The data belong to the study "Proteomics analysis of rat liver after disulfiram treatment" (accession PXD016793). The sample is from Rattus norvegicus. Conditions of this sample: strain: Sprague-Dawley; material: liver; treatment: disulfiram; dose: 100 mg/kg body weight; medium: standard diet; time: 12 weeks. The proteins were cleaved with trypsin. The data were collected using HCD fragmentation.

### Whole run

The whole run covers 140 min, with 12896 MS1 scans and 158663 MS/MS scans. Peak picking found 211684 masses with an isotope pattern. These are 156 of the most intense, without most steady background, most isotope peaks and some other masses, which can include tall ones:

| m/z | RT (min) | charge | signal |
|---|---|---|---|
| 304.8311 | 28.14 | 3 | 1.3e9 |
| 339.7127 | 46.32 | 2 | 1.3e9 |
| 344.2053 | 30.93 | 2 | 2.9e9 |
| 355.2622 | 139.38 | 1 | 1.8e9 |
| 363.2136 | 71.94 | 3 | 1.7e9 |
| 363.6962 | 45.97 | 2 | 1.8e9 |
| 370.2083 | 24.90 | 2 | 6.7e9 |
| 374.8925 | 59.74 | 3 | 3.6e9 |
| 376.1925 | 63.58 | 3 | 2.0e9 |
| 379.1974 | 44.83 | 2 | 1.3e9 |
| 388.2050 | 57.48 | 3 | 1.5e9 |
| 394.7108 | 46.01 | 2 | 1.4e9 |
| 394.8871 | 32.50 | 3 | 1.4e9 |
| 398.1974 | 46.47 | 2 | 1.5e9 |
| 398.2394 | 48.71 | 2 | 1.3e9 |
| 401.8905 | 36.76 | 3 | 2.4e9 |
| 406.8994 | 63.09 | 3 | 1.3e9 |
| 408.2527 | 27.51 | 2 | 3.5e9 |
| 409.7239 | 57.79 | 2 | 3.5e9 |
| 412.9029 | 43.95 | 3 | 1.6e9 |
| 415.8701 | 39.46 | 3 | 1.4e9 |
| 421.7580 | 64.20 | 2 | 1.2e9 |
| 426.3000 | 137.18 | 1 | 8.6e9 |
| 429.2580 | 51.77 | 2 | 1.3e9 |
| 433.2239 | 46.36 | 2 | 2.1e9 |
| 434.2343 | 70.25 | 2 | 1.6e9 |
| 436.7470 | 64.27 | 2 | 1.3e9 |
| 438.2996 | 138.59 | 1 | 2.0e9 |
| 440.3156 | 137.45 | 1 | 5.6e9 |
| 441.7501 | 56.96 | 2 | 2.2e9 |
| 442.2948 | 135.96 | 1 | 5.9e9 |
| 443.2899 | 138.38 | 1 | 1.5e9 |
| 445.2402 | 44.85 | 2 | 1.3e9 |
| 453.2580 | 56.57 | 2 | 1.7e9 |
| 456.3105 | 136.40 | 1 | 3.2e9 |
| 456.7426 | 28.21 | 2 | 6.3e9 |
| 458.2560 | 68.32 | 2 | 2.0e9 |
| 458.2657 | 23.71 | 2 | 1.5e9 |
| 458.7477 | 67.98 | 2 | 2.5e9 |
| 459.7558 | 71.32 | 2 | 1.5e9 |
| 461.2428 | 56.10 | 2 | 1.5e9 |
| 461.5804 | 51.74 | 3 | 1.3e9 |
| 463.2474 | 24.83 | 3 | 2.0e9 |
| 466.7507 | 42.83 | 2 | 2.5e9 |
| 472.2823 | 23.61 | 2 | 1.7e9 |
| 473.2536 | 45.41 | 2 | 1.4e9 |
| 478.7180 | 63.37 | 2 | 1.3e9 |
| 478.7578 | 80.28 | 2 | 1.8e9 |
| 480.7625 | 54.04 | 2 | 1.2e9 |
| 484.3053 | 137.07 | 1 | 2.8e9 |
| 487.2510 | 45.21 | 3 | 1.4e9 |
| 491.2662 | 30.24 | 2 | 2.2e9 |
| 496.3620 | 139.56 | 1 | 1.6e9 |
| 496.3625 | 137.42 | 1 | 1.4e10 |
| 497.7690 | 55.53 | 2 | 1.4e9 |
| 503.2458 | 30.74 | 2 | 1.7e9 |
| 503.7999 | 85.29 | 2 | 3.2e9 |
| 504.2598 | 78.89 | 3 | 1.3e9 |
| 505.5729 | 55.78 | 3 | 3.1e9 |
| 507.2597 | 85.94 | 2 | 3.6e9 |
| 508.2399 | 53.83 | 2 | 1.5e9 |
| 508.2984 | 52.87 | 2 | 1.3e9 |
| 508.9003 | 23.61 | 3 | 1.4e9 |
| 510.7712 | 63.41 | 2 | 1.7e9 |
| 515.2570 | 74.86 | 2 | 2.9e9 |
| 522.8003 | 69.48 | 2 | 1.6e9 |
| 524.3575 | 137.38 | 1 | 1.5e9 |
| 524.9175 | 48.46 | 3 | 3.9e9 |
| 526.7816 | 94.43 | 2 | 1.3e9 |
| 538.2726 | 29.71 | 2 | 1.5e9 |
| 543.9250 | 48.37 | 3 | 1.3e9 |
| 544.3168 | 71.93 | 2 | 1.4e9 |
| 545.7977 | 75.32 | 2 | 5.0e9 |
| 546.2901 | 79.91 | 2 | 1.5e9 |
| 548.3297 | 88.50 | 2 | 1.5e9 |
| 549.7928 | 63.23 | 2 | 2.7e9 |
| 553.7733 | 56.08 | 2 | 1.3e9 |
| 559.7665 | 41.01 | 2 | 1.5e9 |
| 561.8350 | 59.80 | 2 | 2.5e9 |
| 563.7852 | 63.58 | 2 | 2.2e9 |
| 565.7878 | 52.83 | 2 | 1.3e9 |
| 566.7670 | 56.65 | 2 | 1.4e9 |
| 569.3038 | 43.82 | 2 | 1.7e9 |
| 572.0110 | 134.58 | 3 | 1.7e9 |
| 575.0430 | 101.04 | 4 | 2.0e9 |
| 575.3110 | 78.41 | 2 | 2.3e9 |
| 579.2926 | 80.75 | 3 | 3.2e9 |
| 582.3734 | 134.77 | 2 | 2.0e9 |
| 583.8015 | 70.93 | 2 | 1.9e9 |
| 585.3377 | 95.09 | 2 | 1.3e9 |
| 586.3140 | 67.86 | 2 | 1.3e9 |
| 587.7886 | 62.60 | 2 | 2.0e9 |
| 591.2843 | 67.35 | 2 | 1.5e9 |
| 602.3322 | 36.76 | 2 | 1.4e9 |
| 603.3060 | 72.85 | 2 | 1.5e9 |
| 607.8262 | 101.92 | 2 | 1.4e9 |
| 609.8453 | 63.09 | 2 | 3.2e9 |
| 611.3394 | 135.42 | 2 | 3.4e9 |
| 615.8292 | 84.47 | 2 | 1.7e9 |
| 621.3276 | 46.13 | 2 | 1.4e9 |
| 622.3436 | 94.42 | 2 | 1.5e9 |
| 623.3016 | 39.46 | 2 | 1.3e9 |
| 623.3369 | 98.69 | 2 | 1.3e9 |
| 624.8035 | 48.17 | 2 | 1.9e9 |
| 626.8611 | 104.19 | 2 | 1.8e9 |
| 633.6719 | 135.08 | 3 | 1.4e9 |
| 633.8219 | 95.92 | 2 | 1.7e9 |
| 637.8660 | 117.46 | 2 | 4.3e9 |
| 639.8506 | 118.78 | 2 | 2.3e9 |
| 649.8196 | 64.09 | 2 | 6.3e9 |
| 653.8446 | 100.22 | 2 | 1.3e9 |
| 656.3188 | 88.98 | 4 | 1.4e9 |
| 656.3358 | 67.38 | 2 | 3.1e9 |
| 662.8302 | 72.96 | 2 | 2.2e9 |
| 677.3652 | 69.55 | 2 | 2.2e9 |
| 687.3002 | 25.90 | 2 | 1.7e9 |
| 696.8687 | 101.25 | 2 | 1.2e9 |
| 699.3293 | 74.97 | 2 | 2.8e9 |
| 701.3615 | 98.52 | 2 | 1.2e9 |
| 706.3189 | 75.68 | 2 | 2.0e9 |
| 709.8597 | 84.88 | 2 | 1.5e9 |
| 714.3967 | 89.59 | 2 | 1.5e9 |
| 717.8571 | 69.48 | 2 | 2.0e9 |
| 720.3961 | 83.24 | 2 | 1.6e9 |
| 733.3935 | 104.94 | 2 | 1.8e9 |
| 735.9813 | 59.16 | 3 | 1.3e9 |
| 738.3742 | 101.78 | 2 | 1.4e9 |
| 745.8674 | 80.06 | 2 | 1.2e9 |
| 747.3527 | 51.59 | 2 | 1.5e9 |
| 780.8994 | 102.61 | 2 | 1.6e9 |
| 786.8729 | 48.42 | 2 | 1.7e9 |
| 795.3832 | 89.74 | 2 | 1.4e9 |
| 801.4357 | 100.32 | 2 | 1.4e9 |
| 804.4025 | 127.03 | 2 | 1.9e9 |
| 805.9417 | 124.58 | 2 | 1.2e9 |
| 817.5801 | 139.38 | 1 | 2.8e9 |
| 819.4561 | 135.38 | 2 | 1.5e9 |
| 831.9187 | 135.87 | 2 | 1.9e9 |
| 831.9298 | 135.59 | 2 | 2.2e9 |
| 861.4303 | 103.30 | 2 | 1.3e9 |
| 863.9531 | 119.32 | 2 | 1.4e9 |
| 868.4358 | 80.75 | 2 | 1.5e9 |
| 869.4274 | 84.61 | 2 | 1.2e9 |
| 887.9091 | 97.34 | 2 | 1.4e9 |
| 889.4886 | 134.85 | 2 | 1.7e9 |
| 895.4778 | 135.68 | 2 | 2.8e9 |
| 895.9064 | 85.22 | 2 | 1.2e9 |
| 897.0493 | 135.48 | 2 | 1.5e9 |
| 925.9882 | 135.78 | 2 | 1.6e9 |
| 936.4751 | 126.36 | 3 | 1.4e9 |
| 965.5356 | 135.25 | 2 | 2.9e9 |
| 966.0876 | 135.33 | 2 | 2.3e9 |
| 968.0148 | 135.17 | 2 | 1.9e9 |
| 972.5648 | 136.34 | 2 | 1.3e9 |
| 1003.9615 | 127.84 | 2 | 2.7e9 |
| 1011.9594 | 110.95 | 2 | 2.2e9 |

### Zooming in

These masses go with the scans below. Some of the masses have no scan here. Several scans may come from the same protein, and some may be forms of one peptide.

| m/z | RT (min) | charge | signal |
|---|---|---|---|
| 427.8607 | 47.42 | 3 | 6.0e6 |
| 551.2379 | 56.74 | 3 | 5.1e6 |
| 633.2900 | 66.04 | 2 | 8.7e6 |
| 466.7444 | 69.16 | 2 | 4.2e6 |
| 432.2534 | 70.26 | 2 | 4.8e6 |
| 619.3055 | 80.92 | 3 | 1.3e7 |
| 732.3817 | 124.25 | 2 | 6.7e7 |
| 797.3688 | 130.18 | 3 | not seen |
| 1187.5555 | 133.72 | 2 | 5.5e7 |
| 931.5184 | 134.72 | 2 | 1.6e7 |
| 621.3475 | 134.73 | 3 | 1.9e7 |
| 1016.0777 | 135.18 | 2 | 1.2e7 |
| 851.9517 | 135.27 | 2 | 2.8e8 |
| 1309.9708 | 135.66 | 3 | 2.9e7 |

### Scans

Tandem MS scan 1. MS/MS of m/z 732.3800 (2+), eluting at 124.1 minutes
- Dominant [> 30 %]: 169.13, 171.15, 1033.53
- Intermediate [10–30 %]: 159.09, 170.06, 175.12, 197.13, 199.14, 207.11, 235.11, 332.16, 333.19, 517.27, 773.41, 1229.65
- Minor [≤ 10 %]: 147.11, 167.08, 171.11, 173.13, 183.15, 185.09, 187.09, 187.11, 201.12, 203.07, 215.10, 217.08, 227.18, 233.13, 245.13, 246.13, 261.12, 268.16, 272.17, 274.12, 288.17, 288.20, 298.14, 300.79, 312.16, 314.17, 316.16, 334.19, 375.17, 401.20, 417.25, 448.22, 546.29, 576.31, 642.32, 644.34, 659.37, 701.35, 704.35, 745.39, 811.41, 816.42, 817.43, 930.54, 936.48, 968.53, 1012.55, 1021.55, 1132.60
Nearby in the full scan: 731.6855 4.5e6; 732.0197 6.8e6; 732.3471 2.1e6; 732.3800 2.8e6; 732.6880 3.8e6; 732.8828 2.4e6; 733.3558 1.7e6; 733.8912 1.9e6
Interpreted peaks: 175.12 -> y1 +R, 288.20 -> y2 +L, 417.25 -> y3 +E, 546.29 -> y4 +E, 659.37 -> y5 +L, 773.41 -> y6 +N, 936.48 -> y7 +Y, 1033.53 -> y8 +P, 517.27 -> y8++, 1132.60 -> y9 +V, 1229.65 -> y10 +P, 235.11 -> b2 +SF, 332.16 -> b3 +P, 207.11 -> a2, 169.13 -> int PV-CO, 197.13 -> int PV, 233.13 -> int PY-CO, 245.13 -> int FP, 261.12 -> int PY, 375.17 -> int PYN
Candidates: {"SFPVPYNLEELR": "99%"}
Source protein: UDP-glucuronosyltransferase 1A6 (Ugt1a6, P08430)

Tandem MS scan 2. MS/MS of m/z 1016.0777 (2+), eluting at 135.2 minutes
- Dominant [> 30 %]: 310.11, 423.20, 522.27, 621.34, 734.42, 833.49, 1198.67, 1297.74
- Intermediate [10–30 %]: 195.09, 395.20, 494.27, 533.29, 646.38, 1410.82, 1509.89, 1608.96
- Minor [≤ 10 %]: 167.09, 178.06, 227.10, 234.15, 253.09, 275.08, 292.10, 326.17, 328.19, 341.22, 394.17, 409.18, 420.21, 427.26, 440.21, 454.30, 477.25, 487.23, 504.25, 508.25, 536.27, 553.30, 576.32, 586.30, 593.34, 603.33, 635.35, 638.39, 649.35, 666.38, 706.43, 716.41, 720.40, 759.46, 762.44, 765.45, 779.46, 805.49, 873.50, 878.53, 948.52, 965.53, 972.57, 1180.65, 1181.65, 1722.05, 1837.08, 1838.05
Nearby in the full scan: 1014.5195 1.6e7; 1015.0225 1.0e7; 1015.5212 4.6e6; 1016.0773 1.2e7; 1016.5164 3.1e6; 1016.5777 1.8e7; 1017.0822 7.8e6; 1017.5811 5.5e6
Interpreted peaks: 234.15 -> y2 +SK, 420.21 -> y4 +GE, 533.29 -> y5 +L, 646.38 -> y6 +L, 759.46 -> y7 +L, 873.50 -> y8 +N, 972.57 -> y9 +V, 1198.67 -> y11 +PE, 1297.74 -> y12 +V, 1410.82 -> y13 +L, 1509.89 -> y14 +V, 1608.96 -> y15 +V, 1722.05 -> y16 +I, 1837.08 -> y17 +D, 195.09 -> b2 +GH, 310.11 -> b3 +D, 423.20 -> b4 +I, 522.27 -> b5 +V, 621.34 -> b6 +V, 734.42 -> b7 +L, 833.49 -> b8 +V, 1180.65 -> y11-H2O, 1181.65 -> y11-NH3, 292.10 -> b3-H2O, 504.25 -> b5-H2O, 603.33 -> b6-H2O, 716.41 -> b7-H2O, 167.09 -> a2, 395.20 -> a4, 494.27 -> a5, 593.34 -> a6, 706.43 -> a7, 805.49 -> a8, 227.10 -> int PE, 253.09 -> int HD, 326.17 -> int VPE, 328.19 -> int DIV, 341.22 -> int NLL, 427.26 -> int DIVV, 440.21 -> int PEVN, 454.30 -> int NLLL, 553.30 -> int PEVNL, 666.38 -> int PEVNLL
Candidates: {"GHDIVVLVPEVNLLLGESK": "99%"}
Source protein: UDP-glucuronosyltransferase 1A6 (Ugt1a6, P08430)

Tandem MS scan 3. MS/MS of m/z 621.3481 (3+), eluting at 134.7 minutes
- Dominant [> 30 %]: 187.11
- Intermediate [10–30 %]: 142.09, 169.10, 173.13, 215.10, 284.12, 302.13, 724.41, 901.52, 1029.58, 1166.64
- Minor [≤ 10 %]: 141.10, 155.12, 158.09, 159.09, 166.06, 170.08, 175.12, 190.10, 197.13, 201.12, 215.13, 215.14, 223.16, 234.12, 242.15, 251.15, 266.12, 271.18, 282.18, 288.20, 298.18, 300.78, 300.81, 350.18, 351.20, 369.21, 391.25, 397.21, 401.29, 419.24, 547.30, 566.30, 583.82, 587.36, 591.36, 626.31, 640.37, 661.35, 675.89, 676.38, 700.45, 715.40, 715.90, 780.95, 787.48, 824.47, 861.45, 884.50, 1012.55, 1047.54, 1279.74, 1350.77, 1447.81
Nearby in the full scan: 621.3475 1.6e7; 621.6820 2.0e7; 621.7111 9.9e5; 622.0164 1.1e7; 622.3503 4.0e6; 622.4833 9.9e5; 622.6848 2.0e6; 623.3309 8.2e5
Interpreted peaks: 175.12 -> y1 +R, 288.20 -> y2 +L, 401.29 -> y3 +L, 587.36 -> y4 +W, 700.45 -> y5 +L, 787.48 -> y6 +S, 901.52 -> y7 +N, 1029.58 -> y8 +Q, 1166.64 -> y9 +H, 583.82 -> y9++, 1279.74 -> y10 +L, 640.37 -> y10++, 1350.77 -> y11 +A, 1447.81 -> y12 +P, 724.41 -> y12++, 780.95 -> y13++ +L, 824.47 -> y14++ +S, 215.10 -> b2 +DV, 302.13 -> b3 +S, 158.09 -> y1-NH3, 271.18 -> y2-NH3, 884.50 -> y7-NH3, 1012.55 -> y8-NH3, 715.40 -> y12-H2O++, 715.90 -> y12-NH3++, 284.12 -> b3-H2O, 397.21 -> b4-H2O, 187.11 -> a2, 141.10 -> int PA-CO, 169.10 -> int PA, 173.13 -> int SL-CO, 201.12 -> int SL, 223.16 -> int LH-CO, 251.15 -> int LH, 266.12 -> int HQ, 282.18 -> int LPA, 298.18 -> int SLP, 369.21 -> int SLPA, 419.24 -> int PALH, 547.30 -> int PALHQ, 661.35 -> int PALHQN, 159.09 -> imm. W
Candidates: {"DVSLPALHQNSLWLLR": "99%"}
Source protein: UDP-glucuronosyltransferase 1A6 (Ugt1a6, P08430)

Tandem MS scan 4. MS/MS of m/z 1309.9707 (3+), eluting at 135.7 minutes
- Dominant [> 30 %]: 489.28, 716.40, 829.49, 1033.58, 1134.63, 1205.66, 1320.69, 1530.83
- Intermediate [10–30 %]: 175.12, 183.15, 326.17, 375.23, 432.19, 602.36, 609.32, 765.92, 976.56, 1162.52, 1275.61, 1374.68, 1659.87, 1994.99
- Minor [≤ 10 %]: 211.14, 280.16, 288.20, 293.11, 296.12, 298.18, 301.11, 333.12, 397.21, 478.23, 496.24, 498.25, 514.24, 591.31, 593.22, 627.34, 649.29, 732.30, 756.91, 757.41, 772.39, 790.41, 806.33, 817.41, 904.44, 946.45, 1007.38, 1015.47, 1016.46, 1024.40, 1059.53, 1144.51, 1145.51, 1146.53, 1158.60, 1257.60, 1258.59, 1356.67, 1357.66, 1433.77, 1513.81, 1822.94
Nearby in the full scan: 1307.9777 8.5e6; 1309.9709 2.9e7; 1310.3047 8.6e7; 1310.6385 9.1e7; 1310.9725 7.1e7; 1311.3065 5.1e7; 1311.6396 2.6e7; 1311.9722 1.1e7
Interpreted peaks: 175.12 -> y1 +R, 288.20 -> y2 +L, 375.23 -> y3 +S, 489.28 -> y4 +N, 602.36 -> y5 +I, 716.40 -> y6 +N, 829.49 -> y7 +I, 976.56 -> y8 +F, 1033.58 -> y9 +G, 1134.63 -> y10 +T, 1205.66 -> y11 +A, 1320.69 -> y12 +D, 1433.77 -> y13 +I, 1530.83 -> y14 +P, 765.92 -> y14++, 1659.87 -> y15 +E, 1822.94 -> y16 +Y, 1994.99 -> y18 +GD, 627.34 -> b6, 904.44 -> b8 +YN, 1162.52 -> b10 +EE, 1275.61 -> b11 +L, 1374.68 -> b12 +V, 1513.81 -> y14-NH3, 756.91 -> y14-H2O++, 757.41 -> y14-NH3++, 296.12 -> b3-H2O, 496.24 -> b5-H2O, 609.32 -> b6-H2O, 772.39 -> b7-H2O, 1015.47 -> b9-H2O, 1016.46 -> b9-NH3, 1144.51 -> b10-H2O, 1145.51 -> b10-NH3, 1257.60 -> b11-H2O, 1258.59 -> b11-NH3, 1356.67 -> b12-H2O, 1357.66 -> b12-NH3, 183.15 -> int PL-CO, 211.14 -> int PL, 280.16 -> int SPL-H2O, 293.11 -> int YE, 298.18 -> int SPL, 301.11 -> int QGD, 326.17 -> int PID, 333.12 -> int SMN, 397.21 -> int PIDA, 432.19 -> int VSMN, 478.23 -> int SLYN, 498.25 -> int PIDAT
Candidates: {"ESPLSLYNEELVSMNVQGDYEPIDATGFININSLR": "99%"}
Source protein: Argininosuccinate synthase (Ass1, P09034)

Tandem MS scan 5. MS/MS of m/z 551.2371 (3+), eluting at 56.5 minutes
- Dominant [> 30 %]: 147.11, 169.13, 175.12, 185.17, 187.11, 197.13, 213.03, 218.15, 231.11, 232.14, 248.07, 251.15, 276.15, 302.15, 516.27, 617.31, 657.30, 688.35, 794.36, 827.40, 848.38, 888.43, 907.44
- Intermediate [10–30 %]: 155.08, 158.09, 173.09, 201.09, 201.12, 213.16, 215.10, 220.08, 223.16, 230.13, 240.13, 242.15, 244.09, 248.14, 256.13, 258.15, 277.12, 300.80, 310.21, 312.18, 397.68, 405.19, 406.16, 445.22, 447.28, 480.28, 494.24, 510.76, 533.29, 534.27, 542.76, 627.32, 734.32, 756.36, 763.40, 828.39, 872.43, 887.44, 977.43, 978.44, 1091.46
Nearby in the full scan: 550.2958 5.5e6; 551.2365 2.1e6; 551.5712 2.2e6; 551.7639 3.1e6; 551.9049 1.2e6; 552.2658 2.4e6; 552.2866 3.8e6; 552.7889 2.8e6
Interpreted peaks: 175.12 -> y1 +R, 312.18 -> y2 +H, 230.13 -> y3++ +F, 516.27 -> y4 +G, 617.31 -> y5 +T, 688.35 -> y6 +A, 848.38 -> y7 +C(+57.02), 977.43 -> y8 +E, 1091.46 -> y9 +N, 248.07 -> b2 +SC(+57.02), 158.09 -> y1-NH3, 220.08 -> a2
Candidates: {"SC(+57.02)VDVNEC(+57.02)ATGFHR": "99%"}
Source protein: Nidogen-2 (Nid2, B5DFC9)
Likely interfering peptide: QFAEM(+15.99)YVAK/2 at m/z 551.76, with 147.11 -> y1, 218.15 -> y2, 480.28 -> y4, 627.32 -> y5, 756.36 -> y6, 827.40 -> y7

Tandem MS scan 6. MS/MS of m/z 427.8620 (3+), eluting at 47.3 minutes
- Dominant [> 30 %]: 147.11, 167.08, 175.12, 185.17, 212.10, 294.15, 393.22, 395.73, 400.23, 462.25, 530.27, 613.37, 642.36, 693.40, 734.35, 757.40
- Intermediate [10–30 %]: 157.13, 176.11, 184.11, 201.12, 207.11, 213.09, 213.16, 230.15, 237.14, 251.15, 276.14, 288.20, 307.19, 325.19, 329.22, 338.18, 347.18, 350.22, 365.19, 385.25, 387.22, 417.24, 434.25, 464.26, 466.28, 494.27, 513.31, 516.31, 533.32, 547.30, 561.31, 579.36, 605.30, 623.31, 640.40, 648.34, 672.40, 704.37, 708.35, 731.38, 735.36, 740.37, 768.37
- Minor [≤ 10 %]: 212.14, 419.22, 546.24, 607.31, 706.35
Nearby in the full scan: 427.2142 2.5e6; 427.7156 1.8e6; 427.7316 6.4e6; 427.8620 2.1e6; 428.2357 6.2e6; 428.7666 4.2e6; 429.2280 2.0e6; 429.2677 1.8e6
Interpreted peaks: 175.12 -> y1 +R, 400.23 -> y3 +PQ, 547.30 -> y4 +F, 648.34 -> y5 +T, 530.27 -> y4-NH3, 731.38 -> y6-CH4SO, 207.11 -> a2
Candidates: {"FSDHM(+15.99)TFPQR": "90%"}
Source protein: UDP-glucuronosyltransferase 1A6 (Ugt1a6, P08430)

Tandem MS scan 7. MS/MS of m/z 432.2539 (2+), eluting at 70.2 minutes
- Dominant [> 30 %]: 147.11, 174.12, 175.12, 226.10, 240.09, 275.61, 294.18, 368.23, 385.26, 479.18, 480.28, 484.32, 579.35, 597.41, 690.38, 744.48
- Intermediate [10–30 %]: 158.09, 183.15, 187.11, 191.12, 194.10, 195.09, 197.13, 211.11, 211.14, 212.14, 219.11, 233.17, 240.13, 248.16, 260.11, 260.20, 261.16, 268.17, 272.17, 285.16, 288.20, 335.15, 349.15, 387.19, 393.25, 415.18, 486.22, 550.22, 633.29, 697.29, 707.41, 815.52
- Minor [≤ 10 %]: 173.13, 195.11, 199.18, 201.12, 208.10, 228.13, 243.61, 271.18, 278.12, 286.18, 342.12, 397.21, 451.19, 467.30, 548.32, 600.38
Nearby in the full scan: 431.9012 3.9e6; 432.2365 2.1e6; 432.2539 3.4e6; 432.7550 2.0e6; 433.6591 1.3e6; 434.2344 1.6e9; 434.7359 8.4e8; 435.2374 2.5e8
Interpreted peaks: 147.11 -> y1 +K, 294.18 -> y2 +F, 393.25 -> y3 +V, 480.28 -> y4 +S, 579.35 -> y5 +V, 707.41 -> y6 +Q, 285.16 -> b2 +(+57.02)-VQ, 690.38 -> y6-NH3, 268.17 -> int VSV-H2O, 286.18 -> int VSV
Candidates: {"(+57.02)-VQVSVFK": "90%"}
Source protein: Argininosuccinate synthase (Ass1, P09034)

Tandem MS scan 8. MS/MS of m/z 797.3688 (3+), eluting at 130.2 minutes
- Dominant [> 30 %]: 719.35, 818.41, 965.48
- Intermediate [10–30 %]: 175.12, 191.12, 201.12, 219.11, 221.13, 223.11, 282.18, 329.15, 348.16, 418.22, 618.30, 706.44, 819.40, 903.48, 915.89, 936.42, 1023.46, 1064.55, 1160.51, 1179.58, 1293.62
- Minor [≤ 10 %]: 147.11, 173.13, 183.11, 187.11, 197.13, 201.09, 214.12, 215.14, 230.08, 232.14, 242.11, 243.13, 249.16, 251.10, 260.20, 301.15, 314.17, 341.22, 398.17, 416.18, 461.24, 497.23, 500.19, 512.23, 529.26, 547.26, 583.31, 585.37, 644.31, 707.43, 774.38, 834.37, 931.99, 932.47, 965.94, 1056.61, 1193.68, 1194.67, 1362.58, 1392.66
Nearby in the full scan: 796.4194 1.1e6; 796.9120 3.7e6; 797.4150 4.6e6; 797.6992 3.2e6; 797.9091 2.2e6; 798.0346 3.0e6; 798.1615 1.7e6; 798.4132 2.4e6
Interpreted peaks: 175.12 -> y1 +R, 936.42 -> y7, 1023.46 -> y8 +S, 512.23 -> y8++, 1160.51 -> y9 +H, 834.37 -> y13++, 915.89 -> y14++ +Y, 219.11 -> b2 +FA, 348.16 -> b3 +E, 461.24 -> b4 +L, 191.12 -> a2, 314.17 -> int AEL
Candidates: {"FAELVYTGFW(+15.99)HSPEC(+57.02)EFVR": "75%"}
Source protein: Argininosuccinate synthase (Ass1, P09034), if the peptide is right

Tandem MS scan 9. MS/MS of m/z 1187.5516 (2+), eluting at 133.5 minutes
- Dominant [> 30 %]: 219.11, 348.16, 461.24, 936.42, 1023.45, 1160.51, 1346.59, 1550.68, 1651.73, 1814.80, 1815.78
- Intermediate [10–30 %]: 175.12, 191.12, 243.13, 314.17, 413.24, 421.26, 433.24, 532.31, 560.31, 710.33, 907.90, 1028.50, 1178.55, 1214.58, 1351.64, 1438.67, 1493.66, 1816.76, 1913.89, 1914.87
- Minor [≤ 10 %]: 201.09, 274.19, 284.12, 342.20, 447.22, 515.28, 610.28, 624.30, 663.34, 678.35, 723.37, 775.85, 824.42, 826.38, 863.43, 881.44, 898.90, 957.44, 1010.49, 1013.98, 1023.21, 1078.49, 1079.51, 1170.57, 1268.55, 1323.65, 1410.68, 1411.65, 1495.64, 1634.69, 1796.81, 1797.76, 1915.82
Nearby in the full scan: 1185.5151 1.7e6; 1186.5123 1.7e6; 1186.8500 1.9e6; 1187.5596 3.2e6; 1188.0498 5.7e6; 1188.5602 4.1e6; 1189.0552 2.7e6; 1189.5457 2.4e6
Interpreted peaks: 175.12 -> y1 +R, 274.19 -> y2 +V, 421.26 -> y3 +F, 710.33 -> y5 +C(+57.02)E, 936.42 -> y7 +PE, 1023.45 -> y8 +S, 1160.51 -> y9 +H, 1346.59 -> y10 +W, 1493.66 -> y11 +F, 1550.68 -> y12 +G, 775.85 -> y12++, 1651.73 -> y13 +T, 1814.80 -> y14 +Y, 907.90 -> y14++, 957.44 -> y15++ +V, 1013.98 -> y16++ +L, 1078.49 -> y17++ +E, 219.11 -> b2 +FA, 348.16 -> b3 +E, 461.24 -> b4 +L, 560.31 -> b5 +V, 723.37 -> b6 +Y, 824.42 -> b7 +T, 881.44 -> b8 +G, 1028.50 -> b9 +F, 1214.58 -> b10 +W, 1351.64 -> b11 +H, 1438.67 -> b12 +S, 1634.69 -> y13-NH3, 1797.76 -> y14-NH3, 898.90 -> y14-H2O++, 863.43 -> b8-H2O, 1010.49 -> b9-H2O, 191.12 -> a2, 433.24 -> a4, 532.31 -> a5, 1323.65 -> a11, 1410.68 -> a12, 1178.55 -> precursor-H2O++, 201.09 -> int AE, 243.13 -> int EL, 314.17 -> int AEL, 342.20 -> int ELV, 413.24 -> int AELV
Candidates: {"FAELVYTGFWHSPEC(+57.02)EFVR": "99%"}
Source protein: Argininosuccinate synthase (Ass1, P09034)

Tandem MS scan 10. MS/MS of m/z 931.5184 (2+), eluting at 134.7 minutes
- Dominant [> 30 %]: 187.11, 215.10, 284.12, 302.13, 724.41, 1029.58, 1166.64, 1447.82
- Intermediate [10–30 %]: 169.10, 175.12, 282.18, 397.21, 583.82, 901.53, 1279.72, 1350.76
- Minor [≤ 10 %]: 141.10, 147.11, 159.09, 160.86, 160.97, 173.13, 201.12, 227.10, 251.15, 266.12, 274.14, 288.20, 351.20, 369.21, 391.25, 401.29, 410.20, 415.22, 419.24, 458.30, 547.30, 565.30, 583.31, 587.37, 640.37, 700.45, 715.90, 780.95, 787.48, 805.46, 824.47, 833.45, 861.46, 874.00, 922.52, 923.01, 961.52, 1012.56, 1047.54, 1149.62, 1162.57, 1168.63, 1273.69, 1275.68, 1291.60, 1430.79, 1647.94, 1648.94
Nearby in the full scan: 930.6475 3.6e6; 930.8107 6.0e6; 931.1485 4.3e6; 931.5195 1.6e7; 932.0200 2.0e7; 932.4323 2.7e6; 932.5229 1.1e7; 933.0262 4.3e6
The same neutral mass as scan 3, at another charge and at about the same time. The peaks in common include scan 3's y9++, y10, y10++, y11, y12, y12++, y13++ and y14++.
Interpreted peaks: 175.12 -> y1 +R, 288.20 -> y2 +L, 401.29 -> y3 +L, 587.37 -> y4 +W, 700.45 -> y5 +L, 787.48 -> y6 +S, 901.53 -> y7 +N, 1029.58 -> y8 +Q, 1166.64 -> y9 +H, 583.82 -> y9++, 1279.72 -> y10 +L, 640.37 -> y10++, 1350.76 -> y11 +A, 1447.82 -> y12 +P, 724.41 -> y12++, 780.95 -> y13++ +L, 1647.94 -> y14 +S, 824.47 -> y14++, 874.00 -> y15++ +V, 215.10 -> b2 +DV, 302.13 -> b3 +S, 415.22 -> b4 +L, 583.31 -> b6 +PA, 833.45 -> b8 +LH, 1162.57 -> b11 +QNS, 1275.68 -> b12 +L, 1012.56 -> y8-NH3, 1149.62 -> y9-NH3, 1430.79 -> y12-NH3, 715.90 -> y12-NH3++, 284.12 -> b3-H2O, 397.21 -> b4-H2O, 565.30 -> b6-H2O, 187.11 -> a2, 274.14 -> a3, 805.46 -> a8, 922.52 -> precursor-H2O++, 923.01 -> precursor-NH3++, 141.10 -> int PA-CO, 169.10 -> int PA, 173.13 -> int SL-CO, 201.12 -> int SL, 251.15 -> int LH, 266.12 -> int HQ, 282.18 -> int LPA, 369.21 -> int SLPA, 419.24 -> int PALH, 547.30 -> int PALHQ, 159.09 -> imm. W, 1648.94 -> y14 isotope
Candidates: {"DVSLPALHQNSLWLLR": "99%"}
Source protein: UDP-glucuronosyltransferase 1A6 (Ugt1a6, P08430)

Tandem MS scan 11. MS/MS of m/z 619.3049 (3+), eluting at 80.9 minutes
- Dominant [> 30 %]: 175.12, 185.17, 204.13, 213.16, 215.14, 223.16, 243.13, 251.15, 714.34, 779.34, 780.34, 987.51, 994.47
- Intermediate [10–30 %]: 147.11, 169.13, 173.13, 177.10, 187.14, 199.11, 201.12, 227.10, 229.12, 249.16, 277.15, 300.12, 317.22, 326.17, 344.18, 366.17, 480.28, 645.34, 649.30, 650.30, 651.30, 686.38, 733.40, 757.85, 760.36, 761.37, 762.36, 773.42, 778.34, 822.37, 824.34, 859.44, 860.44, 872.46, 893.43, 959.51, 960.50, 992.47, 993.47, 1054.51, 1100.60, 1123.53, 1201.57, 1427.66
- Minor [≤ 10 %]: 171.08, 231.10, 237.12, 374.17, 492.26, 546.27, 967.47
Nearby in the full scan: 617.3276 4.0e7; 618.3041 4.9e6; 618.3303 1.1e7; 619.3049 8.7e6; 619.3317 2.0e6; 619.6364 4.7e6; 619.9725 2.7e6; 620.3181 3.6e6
Interpreted peaks: 147.11 -> y1 +K, 204.13 -> y2 +G, 317.22 -> y3 +L, 480.28 -> y4 +Y, 967.47 -> y8, 1054.51 -> y9 +S, 1201.57 -> y10 +F, 1427.66 -> y12 +PE, 714.34 -> y12++, 757.85 -> y13++ +S, 822.37 -> y14++ +E, 213.16 -> b2 +IV, 185.17 -> a2, 374.17 -> int PEF
Candidates: {"IVESPEFSKDEDYLGK": "99%"}
Source protein: SEC23-interacting protein (Sec23ip, G3V8Q8)

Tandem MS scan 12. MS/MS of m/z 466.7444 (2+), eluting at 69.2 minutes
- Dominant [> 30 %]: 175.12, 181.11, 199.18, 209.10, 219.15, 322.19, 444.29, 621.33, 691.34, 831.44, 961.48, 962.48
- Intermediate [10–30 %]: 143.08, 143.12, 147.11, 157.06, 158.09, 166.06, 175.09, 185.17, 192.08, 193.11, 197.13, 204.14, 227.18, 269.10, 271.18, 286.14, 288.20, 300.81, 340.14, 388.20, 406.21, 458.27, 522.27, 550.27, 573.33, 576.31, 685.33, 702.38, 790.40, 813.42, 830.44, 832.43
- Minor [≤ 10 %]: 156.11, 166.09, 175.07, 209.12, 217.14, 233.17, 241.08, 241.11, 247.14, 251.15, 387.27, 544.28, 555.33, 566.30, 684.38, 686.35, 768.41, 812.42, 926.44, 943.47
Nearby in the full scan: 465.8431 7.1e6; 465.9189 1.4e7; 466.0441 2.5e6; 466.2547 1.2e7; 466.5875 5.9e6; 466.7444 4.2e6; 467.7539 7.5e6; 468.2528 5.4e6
Interpreted peaks: 147.11 -> y1 +K, 576.31 -> y5, 691.34 -> y6 +D
Candidates: {"AGLDGSERK": "75%", "TEEERLR": "10%"}
Source protein: Nidogen-2 (Nid2, B5DFC9), if the peptide is right
Likely interfering peptide: LLAHMQEEGVIR/3 at m/z 465.92, with 175.12 -> y1, 227.18 -> b2, 288.20 -> y2, 387.27 -> y3, 444.29 -> y4, 573.33 -> y5, 702.38 -> y6, 830.44 -> y7, 961.48 -> y8

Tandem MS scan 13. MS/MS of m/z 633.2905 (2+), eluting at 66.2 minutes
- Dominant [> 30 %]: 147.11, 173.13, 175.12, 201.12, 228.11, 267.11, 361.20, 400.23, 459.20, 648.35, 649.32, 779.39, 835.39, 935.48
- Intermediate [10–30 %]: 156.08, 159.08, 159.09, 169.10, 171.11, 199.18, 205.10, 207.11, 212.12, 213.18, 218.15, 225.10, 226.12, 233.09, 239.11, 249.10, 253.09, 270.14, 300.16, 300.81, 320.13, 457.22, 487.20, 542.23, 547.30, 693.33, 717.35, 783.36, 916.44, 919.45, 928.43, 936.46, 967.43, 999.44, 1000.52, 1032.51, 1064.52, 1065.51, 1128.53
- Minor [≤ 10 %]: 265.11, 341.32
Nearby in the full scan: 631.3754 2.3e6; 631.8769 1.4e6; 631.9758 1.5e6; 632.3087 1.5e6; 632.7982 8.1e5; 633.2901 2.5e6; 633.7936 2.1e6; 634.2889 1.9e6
Relative to scan 6, this peptide measures about 16.00 Da lighter. Recurring here: that scan's y1, y3, y4 and y5.
Interpreted peaks: 175.12 -> y1 +R, 400.23 -> y3 +PQ, 547.30 -> y4 +F, 648.35 -> y5 +T, 779.39 -> y6 +M, 916.44 -> y7 +H, 487.20 -> b4, 207.11 -> a2, 459.20 -> a4
Candidates: {"FSDHMTFPQR": "99%"}
Source protein: UDP-glucuronosyltransferase 1A6 (Ugt1a6, P08430)

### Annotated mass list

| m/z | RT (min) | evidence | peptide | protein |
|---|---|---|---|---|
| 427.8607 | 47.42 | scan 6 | FSDHM(+15.99)TFPQR | Ugt1a6 |
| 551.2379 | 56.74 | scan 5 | SC(+57.02)VDVNEC(+57.02)ATGFHR | Nid2 |
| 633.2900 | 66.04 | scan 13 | FSDHMTFPQR | Ugt1a6 |
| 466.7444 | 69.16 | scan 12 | AGLDGSERK (uncertain) | Nid2, if the peptide is right |
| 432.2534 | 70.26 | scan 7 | (+57.02)-VQVSVFK | Ass1 |
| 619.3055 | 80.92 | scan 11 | IVESPEFSKDEDYLGK | Sec23ip |
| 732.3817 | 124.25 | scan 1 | SFPVPYNLEELR | Ugt1a6 |
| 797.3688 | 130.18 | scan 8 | FAELVYTGFW(+15.99)HSPEC(+57.02)EFVR (uncertain) | Ass1, if the peptide is right |
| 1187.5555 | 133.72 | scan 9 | FAELVYTGFWHSPEC(+57.02)EFVR | Ass1 |
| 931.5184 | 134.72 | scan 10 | DVSLPALHQNSLWLLR | Ugt1a6 |
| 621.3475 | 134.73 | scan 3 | DVSLPALHQNSLWLLR | Ugt1a6 |
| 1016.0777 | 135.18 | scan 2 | GHDIVVLVPEVNLLLGESK | Ugt1a6 |
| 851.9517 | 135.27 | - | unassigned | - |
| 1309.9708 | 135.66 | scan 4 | ESPLSLYNEELVSMNVQGDYEPIDATGFININSLR | Ass1 |

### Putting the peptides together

- Scans 1, 2, 3, 6, 10 and 13: 4 peptides of UDP-glucuronosyltransferase 1A6 (Ugt1a6, P08430). These scans cover residues 52-70, 76-87, 197-206 and 238-253 of its 529 residues.
- Scans 4, 7 and 9: 3 peptides of Argininosuccinate synthase (Ass1, P09034). These scans cover residues 317-335, 349-355 and 364-398 of its 412 residues. Scan 8 may belong here too.